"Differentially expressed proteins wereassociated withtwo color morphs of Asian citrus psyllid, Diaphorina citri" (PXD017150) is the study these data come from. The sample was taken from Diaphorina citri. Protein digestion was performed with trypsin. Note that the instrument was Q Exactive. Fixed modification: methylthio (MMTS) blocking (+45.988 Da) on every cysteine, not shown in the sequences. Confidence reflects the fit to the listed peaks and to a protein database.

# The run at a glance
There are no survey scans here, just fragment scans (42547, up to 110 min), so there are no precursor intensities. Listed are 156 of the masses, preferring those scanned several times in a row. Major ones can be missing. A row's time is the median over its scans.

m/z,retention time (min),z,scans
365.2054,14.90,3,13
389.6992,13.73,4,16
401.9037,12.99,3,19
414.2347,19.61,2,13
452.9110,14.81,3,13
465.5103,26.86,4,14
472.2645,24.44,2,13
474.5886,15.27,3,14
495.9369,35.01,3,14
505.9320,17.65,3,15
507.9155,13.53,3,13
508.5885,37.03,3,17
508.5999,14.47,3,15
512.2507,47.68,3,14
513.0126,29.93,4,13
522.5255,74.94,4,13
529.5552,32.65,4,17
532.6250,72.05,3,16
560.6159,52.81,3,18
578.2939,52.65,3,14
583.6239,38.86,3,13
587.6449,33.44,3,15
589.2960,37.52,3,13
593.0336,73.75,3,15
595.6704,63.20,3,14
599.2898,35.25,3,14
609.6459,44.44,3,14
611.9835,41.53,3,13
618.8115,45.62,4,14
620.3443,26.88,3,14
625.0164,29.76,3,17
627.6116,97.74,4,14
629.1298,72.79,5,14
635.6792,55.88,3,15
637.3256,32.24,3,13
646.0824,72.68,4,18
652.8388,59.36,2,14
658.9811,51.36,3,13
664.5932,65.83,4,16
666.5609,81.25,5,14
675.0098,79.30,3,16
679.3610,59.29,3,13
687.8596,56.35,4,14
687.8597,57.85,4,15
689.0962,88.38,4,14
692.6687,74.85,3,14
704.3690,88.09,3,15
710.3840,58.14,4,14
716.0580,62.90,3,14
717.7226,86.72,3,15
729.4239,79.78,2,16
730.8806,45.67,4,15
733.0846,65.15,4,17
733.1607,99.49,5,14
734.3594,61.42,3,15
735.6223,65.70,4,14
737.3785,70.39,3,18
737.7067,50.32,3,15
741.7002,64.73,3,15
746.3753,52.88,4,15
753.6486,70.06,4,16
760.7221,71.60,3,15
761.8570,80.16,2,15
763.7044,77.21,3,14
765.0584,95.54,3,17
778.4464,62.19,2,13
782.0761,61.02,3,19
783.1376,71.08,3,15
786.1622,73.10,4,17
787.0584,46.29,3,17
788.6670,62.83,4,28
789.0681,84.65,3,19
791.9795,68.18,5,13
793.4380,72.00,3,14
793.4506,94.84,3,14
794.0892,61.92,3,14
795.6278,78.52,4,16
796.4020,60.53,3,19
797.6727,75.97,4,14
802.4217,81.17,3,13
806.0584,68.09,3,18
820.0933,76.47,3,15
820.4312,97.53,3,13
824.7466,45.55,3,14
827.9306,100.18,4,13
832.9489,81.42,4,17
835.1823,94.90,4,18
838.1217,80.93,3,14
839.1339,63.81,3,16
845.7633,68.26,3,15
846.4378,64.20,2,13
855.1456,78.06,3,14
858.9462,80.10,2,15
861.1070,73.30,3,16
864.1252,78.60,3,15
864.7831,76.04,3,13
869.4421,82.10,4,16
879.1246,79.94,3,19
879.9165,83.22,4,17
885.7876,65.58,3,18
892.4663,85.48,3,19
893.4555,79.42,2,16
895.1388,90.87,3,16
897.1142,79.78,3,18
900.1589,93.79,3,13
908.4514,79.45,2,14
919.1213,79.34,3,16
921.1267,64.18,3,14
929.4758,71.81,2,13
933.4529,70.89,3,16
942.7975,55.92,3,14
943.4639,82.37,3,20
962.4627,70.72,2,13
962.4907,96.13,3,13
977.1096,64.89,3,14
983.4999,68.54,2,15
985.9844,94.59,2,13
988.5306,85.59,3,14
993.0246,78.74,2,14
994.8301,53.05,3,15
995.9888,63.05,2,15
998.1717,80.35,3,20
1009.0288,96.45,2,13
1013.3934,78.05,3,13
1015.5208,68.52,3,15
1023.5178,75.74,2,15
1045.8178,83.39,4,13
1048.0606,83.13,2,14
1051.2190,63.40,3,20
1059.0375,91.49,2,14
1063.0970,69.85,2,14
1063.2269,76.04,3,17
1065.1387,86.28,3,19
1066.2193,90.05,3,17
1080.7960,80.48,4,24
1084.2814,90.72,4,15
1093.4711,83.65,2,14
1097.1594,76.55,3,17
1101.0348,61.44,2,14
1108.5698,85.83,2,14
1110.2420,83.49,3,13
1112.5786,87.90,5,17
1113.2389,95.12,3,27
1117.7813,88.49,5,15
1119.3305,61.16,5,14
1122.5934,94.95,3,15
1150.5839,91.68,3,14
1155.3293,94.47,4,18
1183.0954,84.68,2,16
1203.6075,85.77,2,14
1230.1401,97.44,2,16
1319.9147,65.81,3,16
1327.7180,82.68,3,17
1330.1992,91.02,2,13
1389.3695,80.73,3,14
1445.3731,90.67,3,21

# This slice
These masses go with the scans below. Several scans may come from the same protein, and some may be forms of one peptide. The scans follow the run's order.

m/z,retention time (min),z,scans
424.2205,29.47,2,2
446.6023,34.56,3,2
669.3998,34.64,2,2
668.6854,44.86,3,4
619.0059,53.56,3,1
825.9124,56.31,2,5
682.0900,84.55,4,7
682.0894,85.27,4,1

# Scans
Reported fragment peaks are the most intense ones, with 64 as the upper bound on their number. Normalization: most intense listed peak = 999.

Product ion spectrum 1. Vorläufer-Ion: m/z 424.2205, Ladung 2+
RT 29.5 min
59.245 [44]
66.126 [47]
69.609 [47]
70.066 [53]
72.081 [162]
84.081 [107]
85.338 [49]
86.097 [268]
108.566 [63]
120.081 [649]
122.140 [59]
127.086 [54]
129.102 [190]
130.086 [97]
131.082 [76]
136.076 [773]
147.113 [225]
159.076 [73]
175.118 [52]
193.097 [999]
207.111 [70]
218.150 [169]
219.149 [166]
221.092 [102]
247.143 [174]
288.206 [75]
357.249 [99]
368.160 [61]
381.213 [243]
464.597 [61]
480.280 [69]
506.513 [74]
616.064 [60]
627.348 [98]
Peak annotations: y1 +K at 147.11 | y2 +A at 218.15 | y3 +Y at 381.21 | y4 +V at 480.28 | y5 +F at 627.35 | b2 +GY at 221.09 | b3 +F at 368.16 | y1-H2O at 129.10 | y1-NH3 at 130.09 | a2 at 193.10 | internal FV-CO at 219.15 | internal FV at 247.14 | imm(V) at 72.08 | imm(K-NH3) at 84.08 | imm(F) at 120.08 | imm(Y) at 136.08
Top candidate: GYFVYAK
Reliability: very high
Alternative assignments: n/a

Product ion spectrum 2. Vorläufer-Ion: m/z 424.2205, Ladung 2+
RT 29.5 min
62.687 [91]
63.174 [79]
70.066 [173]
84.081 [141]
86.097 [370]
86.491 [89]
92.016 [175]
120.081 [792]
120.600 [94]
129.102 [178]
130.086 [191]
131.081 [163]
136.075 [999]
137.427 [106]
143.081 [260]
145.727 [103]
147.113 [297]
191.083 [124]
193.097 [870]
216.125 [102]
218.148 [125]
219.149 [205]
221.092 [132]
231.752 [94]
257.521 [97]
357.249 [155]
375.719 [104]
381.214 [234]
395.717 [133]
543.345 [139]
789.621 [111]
The same precursor as scan 1 and at about the same time. Recurring here: scan 1's b2, y1, y2 and y3.
Peak annotations: y1 +K at 147.11 | y2 +A at 218.15 | y3 +Y at 381.21 | b2 +GY at 221.09 | y1-H2O at 129.10 | y1-NH3 at 130.09 | a2 at 193.10 | imm(K-NH3) at 84.08 | imm(F) at 120.08 | imm(Y) at 136.08
Top candidate: GYFVYAK
Reliability: very high
Alternative assignments: n/a

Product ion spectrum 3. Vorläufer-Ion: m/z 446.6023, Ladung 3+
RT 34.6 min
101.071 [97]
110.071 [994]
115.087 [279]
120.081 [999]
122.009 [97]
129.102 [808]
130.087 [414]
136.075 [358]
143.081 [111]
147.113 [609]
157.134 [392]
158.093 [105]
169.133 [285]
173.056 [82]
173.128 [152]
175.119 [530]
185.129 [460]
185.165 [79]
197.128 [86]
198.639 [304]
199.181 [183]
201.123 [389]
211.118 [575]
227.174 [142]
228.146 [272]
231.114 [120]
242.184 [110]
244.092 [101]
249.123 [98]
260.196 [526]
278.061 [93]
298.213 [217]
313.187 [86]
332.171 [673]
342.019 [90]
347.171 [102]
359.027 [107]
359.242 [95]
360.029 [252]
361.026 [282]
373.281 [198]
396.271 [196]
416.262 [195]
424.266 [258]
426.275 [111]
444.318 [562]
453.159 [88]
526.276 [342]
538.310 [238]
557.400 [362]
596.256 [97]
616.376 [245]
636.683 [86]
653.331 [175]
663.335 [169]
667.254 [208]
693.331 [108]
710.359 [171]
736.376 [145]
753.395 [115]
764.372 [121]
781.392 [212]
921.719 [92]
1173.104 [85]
Peak annotations: y1 +K at 147.11 | y2 +L at 260.20 | y3 +I at 373.28 | y4 +A at 444.32 | y5 +L at 557.40 | b2 +AR at 228.15 | b4 +PV at 424.27 | b5 +N at 538.31 | b6 +D at 653.33 | b7 +G at 710.36 | b8 +A at 781.39 | y1-H2O at 129.10 | y1-NH3 at 130.09 | y2-H2O at 242.18 | b2-NH3 at 211.12 | b7-NH3 at 693.33 | b7-NH3(2+) at 347.17 | b8-NH3 at 764.37 | a4 at 396.27 | a8 at 753.40 | internal DGA at 244.09 | internal LAI at 298.21 | internal GALA at 313.19
Top candidate: ARPVNDGALAILK
Reliability: very high
Alternative assignments: n/a

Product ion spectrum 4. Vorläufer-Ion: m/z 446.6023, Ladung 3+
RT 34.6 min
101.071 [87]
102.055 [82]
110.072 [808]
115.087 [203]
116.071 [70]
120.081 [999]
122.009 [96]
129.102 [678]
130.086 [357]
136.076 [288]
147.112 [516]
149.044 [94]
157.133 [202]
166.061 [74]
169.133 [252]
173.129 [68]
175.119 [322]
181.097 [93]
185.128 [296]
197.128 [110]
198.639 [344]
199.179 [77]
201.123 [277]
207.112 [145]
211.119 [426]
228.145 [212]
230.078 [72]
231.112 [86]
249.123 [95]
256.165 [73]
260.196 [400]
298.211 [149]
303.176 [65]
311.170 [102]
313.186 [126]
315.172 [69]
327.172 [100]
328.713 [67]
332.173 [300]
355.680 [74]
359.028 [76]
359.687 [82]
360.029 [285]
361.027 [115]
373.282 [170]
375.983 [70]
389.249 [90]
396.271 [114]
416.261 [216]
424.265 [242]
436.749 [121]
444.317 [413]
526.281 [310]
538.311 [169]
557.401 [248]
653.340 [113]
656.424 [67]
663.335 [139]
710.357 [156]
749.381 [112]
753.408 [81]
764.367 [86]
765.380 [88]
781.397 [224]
The same precursor as scan 3 and at about the same time. The peaks in common include that scan's b6, b7, b8, y1, y2, y3, y4 and y5.
Peak annotations: y1 +K at 147.11 | y2 +L at 260.20 | y3 +I at 373.28 | y4 +A at 444.32 | y5 +L at 557.40 | b2 +AR at 228.15 | b4 +PV at 424.27 | b5 +N at 538.31 | b6 +D at 653.34 | b6(2+) at 327.17 | b7 +G at 710.36 | b7(2+) at 355.68 | b8 +A at 781.40 | y1-H2O at 129.10 | y1-NH3 at 130.09 | b2-NH3 at 211.12 | b8-NH3 at 764.37 | a4 at 396.27 | internal ALA at 256.17 | internal LAI at 298.21 | internal PVN at 311.17 | internal GALA at 313.19
Top candidate: ARPVNDGALAILK
Reliability: very high
Alternative assignments: n/a

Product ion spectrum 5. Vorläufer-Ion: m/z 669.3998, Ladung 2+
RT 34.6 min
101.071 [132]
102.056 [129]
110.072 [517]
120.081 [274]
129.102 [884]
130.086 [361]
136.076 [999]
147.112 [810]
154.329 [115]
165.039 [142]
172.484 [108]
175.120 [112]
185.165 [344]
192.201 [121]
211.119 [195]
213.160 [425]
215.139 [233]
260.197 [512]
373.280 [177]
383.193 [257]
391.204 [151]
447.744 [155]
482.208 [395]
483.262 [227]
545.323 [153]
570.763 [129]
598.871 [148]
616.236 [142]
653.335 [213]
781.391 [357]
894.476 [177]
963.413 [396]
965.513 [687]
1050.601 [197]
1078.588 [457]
Same neutral mass as scan 3, at another charge and at about the same time. Shared peaks include that scan's b6, b8, y1, y2 and y3.
Peak annotations: y1 +K at 147.11 | y2 +L at 260.20 | y3 +I at 373.28 | b6 at 653.34 | b8 +GA at 781.39 | b8(2+) at 391.20 | b9 +L at 894.48 | b9(2+) at 447.74 | b10 +A at 965.51 | b10(2+) at 483.26 | b11 +I at 1078.59 | y1-H2O at 129.10 | y1-NH3 at 130.09 | b2-NH3 at 211.12 | a11 at 1050.60
Top candidate: ARPVNDGALAILK
Reliability: very high
Alternative assignments: n/a

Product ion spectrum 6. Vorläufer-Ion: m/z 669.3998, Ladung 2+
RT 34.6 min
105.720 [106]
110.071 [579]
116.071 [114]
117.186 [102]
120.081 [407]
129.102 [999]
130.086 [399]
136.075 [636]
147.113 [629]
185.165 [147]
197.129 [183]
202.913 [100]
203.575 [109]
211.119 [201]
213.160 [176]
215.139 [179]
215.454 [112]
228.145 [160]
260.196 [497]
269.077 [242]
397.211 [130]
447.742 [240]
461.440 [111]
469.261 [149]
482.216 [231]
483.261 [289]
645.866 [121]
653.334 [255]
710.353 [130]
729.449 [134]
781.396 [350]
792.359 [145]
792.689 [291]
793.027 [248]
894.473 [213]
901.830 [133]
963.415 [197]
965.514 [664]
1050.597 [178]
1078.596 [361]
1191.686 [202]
The same precursor as scan 5 and at about the same time. Shared peaks include that scan's b8, b9, b9(2+), b10, b10(2+), b11, y1 and y2.
Peak annotations: y1 +K at 147.11 | y2 +L at 260.20 | b2 +AR at 228.15 | b6 at 653.33 | b7 +G at 710.35 | b8 +A at 781.40 | b9 +L at 894.47 | b9(2+) at 447.74 | b10 +A at 965.51 | b10(2+) at 483.26 | b11 +I at 1078.60 | b12 +L at 1191.69 | y1-H2O at 129.10 | y1-NH3 at 130.09 | b2-NH3 at 211.12 | a11 at 1050.60 | internal PV at 197.13
Top candidate: ARPVNDGALAILK
Reliability: very high
Alternative assignments: n/a

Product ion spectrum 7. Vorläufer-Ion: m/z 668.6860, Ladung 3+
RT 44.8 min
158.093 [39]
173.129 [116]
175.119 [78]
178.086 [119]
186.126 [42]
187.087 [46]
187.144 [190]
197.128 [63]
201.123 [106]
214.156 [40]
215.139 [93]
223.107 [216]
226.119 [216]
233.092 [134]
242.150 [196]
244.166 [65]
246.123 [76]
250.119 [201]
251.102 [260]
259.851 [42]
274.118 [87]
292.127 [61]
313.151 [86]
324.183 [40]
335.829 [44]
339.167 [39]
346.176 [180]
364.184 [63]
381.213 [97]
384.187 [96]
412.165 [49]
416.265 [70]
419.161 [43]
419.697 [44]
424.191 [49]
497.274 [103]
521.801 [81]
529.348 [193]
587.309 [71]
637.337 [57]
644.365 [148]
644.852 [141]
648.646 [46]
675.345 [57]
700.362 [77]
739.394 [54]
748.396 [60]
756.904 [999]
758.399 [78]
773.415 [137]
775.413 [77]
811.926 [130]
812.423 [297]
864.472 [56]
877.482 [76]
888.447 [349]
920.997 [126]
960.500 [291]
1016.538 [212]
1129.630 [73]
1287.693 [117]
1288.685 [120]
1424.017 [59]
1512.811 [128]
Peak annotations: y1 +R at 175.12 | y3 +QL at 416.27 | y4 +L at 529.35 | y5 +D at 644.37 | y6 +E at 773.42 | y7 +D at 888.45 | y8 +K at 1016.54 | y9 +L at 1129.63 | y11 +SA at 1287.69 | y13 +PQ at 1512.81 | y13(2+) at 756.90 | y15(2+) +LQ at 877.48 | y16(2+) +S at 921.00 | b2 +YS at 251.10 | b3 +L at 364.18 | y1-NH3 at 158.09 | y13-NH3(2+) at 748.40 | y14-H2O(2+) at 811.93 | y14-NH3(2+) at 812.42 | b2-H2O at 233.09 | b3-H2O at 346.18 | a2 at 223.11 | internal SL-CO at 173.13 | internal SL at 201.12 | internal LQ-CO at 214.16 | internal QP at 226.12 | internal LQ at 242.15 | internal PQS at 313.15 | internal PQSA at 384.19 | internal PQSAL at 497.27 | y11 isotope at 1288.69
Top candidate: YSLQPQSALKDEDLQLR
Reliability: very high
Alternative assignments: n/a

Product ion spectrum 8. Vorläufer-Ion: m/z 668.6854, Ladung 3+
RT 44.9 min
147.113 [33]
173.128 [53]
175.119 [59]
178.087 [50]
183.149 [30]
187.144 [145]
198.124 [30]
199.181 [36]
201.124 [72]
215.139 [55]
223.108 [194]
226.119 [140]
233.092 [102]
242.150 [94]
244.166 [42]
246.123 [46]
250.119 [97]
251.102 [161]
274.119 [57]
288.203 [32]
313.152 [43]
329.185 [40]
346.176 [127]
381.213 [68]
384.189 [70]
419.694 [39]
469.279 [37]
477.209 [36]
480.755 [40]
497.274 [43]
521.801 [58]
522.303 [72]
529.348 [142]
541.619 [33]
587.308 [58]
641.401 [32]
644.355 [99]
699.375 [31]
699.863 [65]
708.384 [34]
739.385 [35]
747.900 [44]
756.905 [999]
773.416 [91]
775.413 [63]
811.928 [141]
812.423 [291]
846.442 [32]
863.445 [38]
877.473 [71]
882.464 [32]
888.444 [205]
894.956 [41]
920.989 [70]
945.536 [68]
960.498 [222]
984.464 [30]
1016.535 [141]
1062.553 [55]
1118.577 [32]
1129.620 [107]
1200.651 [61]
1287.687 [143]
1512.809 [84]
The same precursor as scan 7 and at about the same time. Recurring here: scan 7's y7, y8, y9, y11, y13, y13(2+), y15(2+) and y16(2+).
Peak annotations: y1 +R at 175.12 | y2 +L at 288.20 | y4 +LQ at 529.35 | y6 +ED at 773.42 | y7 +D at 888.44 | y8 +K at 1016.54 | y9 +L at 1129.62 | y10 +A at 1200.65 | y11 +S at 1287.69 | y11(2+) at 644.36 | y12(2+) +Q at 708.38 | y13 +P at 1512.81 | y13(2+) at 756.91 | y15(2+) +LQ at 877.47 | y16(2+) +S at 920.99 | b2 +YS at 251.10 | y12-H2O(2+) at 699.38 | y12-NH3(2+) at 699.86 | y13-H2O(2+) at 747.90 | y14-H2O(2+) at 811.93 | y14-NH3(2+) at 812.42 | b2-H2O at 233.09 | b3-H2O at 346.18 | a2 at 223.11 | internal SL-CO at 173.13 | internal QP-CO at 198.12 | internal SL at 201.12 | internal QP at 226.12 | internal LQ at 242.15 | internal PQS at 313.15 | internal SLQ at 329.19 | internal PQSA at 384.19 | internal PQSAL at 497.27
Top candidate: YSLQPQSALKDEDLQLR
Reliability: very high
Alternative assignments: n/a

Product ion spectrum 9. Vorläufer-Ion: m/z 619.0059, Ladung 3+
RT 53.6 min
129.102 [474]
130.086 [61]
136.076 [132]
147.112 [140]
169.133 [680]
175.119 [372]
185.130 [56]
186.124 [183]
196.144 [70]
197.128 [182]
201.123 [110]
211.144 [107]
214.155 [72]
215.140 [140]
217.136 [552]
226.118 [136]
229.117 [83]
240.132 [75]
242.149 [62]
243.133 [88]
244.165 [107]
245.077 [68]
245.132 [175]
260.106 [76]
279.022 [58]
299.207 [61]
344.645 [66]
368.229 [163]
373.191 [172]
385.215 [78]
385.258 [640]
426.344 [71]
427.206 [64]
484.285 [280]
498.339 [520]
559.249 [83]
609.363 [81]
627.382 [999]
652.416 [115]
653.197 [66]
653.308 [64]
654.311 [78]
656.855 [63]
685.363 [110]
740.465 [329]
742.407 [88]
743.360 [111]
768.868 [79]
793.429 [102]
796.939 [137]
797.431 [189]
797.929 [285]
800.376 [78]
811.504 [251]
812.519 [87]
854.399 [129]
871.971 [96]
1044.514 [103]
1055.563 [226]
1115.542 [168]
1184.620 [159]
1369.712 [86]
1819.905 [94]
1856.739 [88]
Peak annotations: none
Top candidate: unassigned

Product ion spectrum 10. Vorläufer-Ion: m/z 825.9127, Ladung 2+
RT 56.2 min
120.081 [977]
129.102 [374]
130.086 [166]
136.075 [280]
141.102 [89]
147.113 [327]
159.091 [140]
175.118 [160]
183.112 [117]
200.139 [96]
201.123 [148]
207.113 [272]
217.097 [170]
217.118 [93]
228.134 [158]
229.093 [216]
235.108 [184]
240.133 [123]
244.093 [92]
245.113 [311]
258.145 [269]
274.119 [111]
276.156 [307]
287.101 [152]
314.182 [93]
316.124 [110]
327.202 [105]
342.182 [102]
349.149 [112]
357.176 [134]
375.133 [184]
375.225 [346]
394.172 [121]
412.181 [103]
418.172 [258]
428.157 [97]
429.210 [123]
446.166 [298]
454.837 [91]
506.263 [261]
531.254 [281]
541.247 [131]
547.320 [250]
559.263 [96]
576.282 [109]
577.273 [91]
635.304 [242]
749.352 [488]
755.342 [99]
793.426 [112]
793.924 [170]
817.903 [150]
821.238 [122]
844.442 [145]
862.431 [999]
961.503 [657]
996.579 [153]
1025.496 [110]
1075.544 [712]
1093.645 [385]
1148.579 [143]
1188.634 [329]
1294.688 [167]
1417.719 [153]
Peak annotations: y1 +K at 147.11 | y2 +E at 276.16 | y3 +V at 375.23 | y4 +M at 506.26 | y5 +E at 635.30 | y6 +N at 749.35 | y7 +L at 862.43 | y8 +V at 961.50 | y9 +N at 1075.54 | y10 +L at 1188.63 | b2 +FS at 235.11 | b4 +GG at 349.15 | b6 +NL at 576.28 | y1-H2O at 129.10 | y1-NH3 at 130.09 | y2-H2O at 258.15 | b2-H2O at 217.10 | b3-H2O at 274.12 | b5-NH3 at 446.17 | a2 at 207.11 | internal NL-CO at 200.14 | internal NL at 228.13 | internal GGN at 229.09 | internal NE at 244.09 | internal SGGN at 316.12 | internal LNV at 327.20 | internal LNE at 357.18 | internal NEM at 375.13 | imm(F) at 120.08
Top candidate: FSGGNLNVLNEMVEK
Reliability: very high
Alternative assignments: n/a

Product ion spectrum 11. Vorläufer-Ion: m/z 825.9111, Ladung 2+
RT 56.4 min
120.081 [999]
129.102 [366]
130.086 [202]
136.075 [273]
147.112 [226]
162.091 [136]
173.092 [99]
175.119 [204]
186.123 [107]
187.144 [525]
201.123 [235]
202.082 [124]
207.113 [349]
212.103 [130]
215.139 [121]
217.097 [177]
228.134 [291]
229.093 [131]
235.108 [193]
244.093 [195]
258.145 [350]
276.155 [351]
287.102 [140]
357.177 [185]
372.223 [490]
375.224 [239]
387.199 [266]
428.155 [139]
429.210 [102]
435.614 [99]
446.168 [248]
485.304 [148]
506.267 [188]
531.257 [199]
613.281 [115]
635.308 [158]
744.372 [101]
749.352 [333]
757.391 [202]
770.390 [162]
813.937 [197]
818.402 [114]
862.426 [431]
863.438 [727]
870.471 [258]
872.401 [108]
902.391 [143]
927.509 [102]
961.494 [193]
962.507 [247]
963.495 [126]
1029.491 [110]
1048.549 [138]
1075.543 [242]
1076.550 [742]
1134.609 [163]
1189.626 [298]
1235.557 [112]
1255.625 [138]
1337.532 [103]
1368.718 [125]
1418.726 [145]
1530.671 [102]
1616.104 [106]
Same precursor as scan 10 and at about the same time. The peaks in common include scan 10's y2, y3, y4, y5, y6, y7, y8 and y9.
Peak annotations: y1 +K at 147.11 | y2 +E at 276.16 | y3 +V at 375.22 | y4 +M at 506.27 | y5 +E at 635.31 | y6 +N at 749.35 | y7 +L at 862.43 | y8 +V at 961.49 | y9 +N at 1075.54 | b2 +FS at 235.11 | y1-H2O at 129.10 | y1-NH3 at 130.09 | y2-H2O at 258.15 | b2-H2O at 217.10 | b5-NH3 at 446.17 | a2 at 207.11 | internal SGG at 202.08 | internal GGN at 229.09 | internal LNE at 357.18 | imm(F) at 120.08
Top candidate: FSGGNLNVLNEMVEK
Reliability: very high
Alternative assignments: n/a

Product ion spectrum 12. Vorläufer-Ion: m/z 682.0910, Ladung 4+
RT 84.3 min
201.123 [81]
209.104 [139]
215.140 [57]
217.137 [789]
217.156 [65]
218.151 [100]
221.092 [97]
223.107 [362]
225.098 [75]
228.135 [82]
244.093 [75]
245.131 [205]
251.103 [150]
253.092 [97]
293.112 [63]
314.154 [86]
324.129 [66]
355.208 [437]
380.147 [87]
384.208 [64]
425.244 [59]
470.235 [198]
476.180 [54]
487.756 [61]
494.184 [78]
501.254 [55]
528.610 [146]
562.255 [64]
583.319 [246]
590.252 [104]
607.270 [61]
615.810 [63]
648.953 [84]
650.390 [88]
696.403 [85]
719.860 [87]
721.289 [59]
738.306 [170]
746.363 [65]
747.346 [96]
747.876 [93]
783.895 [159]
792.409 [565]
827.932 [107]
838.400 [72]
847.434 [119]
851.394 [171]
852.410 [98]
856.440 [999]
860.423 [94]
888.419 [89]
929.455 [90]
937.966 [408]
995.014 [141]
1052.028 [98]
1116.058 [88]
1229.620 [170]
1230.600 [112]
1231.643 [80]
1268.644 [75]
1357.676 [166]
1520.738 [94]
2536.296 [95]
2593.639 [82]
Peak annotations: y2 +AK at 218.15 | y3 +H at 355.21 | y4 +D at 470.24 | y5 +L at 583.32 | y6 +L at 696.40 | y13(2+) at 792.41 | y13(3+) at 528.61 | y14(2+) +A at 827.93 | y15(2+) +G at 856.44 | y16(2+) +Y at 937.97 | y19(2+) +ENL at 1116.06 | b2 +ML at 245.13 | b6 at 738.31 | b7 +L at 851.39 | y2-NH3 at 201.12 | y13-NH3(2+) at 783.90 | y15-H2O(2+) at 847.43 | y16-NH3(2+) at 929.46 | b3-H2O at 314.15 | b6-NH3 at 721.29 | a2 at 217.14 | internal HA at 209.10 | internal YG at 221.09 | internal SY-CO at 223.11 | internal DH-CO at 225.10 | internal NL at 228.14 | internal EN at 244.09 | internal SY at 251.10 | internal DH at 253.09 | internal YE at 293.11 | internal DHA at 324.13 | internal SYE at 380.15 | internal SYEN at 494.18
Top candidate: MLSYENLYGAPFRPCQLLLDHAK
Reliability: very high
Alternative assignments: n/a

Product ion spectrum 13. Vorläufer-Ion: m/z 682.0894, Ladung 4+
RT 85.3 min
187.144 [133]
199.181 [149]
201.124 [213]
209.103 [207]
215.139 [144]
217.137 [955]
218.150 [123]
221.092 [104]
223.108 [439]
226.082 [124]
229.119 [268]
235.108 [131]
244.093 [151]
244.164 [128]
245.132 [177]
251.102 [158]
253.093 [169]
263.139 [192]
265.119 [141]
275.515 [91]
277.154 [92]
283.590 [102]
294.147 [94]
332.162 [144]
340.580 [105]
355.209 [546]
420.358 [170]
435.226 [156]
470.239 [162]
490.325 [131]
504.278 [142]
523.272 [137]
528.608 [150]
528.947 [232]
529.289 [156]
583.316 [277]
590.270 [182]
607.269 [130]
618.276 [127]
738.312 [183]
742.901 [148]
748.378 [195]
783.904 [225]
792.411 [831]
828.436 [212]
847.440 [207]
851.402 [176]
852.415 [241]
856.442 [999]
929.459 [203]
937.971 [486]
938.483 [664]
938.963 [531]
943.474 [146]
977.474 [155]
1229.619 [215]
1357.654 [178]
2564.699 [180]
The same precursor as scan 12. Shared peaks include that scan's y2, y3, y4, y5, y13(2+), y13(3+), y15(2+) and y16(2+).
Peak annotations: y2 +AK at 218.15 | y3 +H at 355.21 | y4 +D at 470.24 | y5 +L at 583.32 | y13(2+) at 792.41 | y13(3+) at 528.61 | y15(2+) +GA at 856.44 | y16(2+) +Y at 937.97 | b2 +ML at 245.13 | b3 +S at 332.16 | b6 +YEN at 738.31 | b7 +L at 851.40 | y2-NH3 at 201.12 | y13-NH3(2+) at 783.90 | y15-H2O(2+) at 847.44 | y16-NH3(2+) at 929.46 | a2 at 217.14 | internal HA at 209.10 | internal YG at 221.09 | internal SY-CO at 223.11 | internal EN-H2O at 226.08 | internal LD at 229.12 | internal EN at 244.09 | internal SY at 251.10 | internal DH at 253.09 | internal LY at 277.15 | y13(3+) isotope at 528.95
Top candidate: MLSYENLYGAPFRPCQLLLDHAK
Reliability: high
Alternative assignments: n/a

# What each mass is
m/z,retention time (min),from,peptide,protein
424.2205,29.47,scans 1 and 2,GYFVYAK,"Trifunctional enzyme subunit alpha, mitochondrial-like (A0A1S3CZW7)"
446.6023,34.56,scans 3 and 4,ARPVNDGALAILK,"Trifunctional enzyme subunit alpha, mitochondrial-like (A0A1S3CZW7)"
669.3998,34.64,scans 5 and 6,ARPVNDGALAILK,"Trifunctional enzyme subunit alpha, mitochondrial-like (A0A1S3CZW7)"
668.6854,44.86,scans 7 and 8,YSLQPQSALKDEDLQLR,"Trifunctional enzyme subunit alpha, mitochondrial-like (A0A1S3CZW7)"
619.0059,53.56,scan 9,unknown,-
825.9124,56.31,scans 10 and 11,FSGGNLNVLNEMVEK,"Trifunctional enzyme subunit alpha, mitochondrial-like (A0A1S3CZW7)"
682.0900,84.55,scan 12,MLSYENLYGAPFRPCQLLLDHAK,"Trifunctional enzyme subunit alpha, mitochondrial-like (A0A1S3CZW7)"
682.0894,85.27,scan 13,MLSYENLYGAPFRPCQLLLDHAK,"Trifunctional enzyme subunit alpha, mitochondrial-like (A0A1S3CZW7)"

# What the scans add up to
- Scans 1, 2, 3, 4, 5, 6, 7, 8, 10, 11, 12 and 13: 5 peptides of Trifunctional enzyme subunit alpha, mitochondrial-like (LOC103508477, A0A1S3CZW7). These scans cover residues 115-129, 139-145, 149-161, 163-179 and 236-258 of its 267 residues.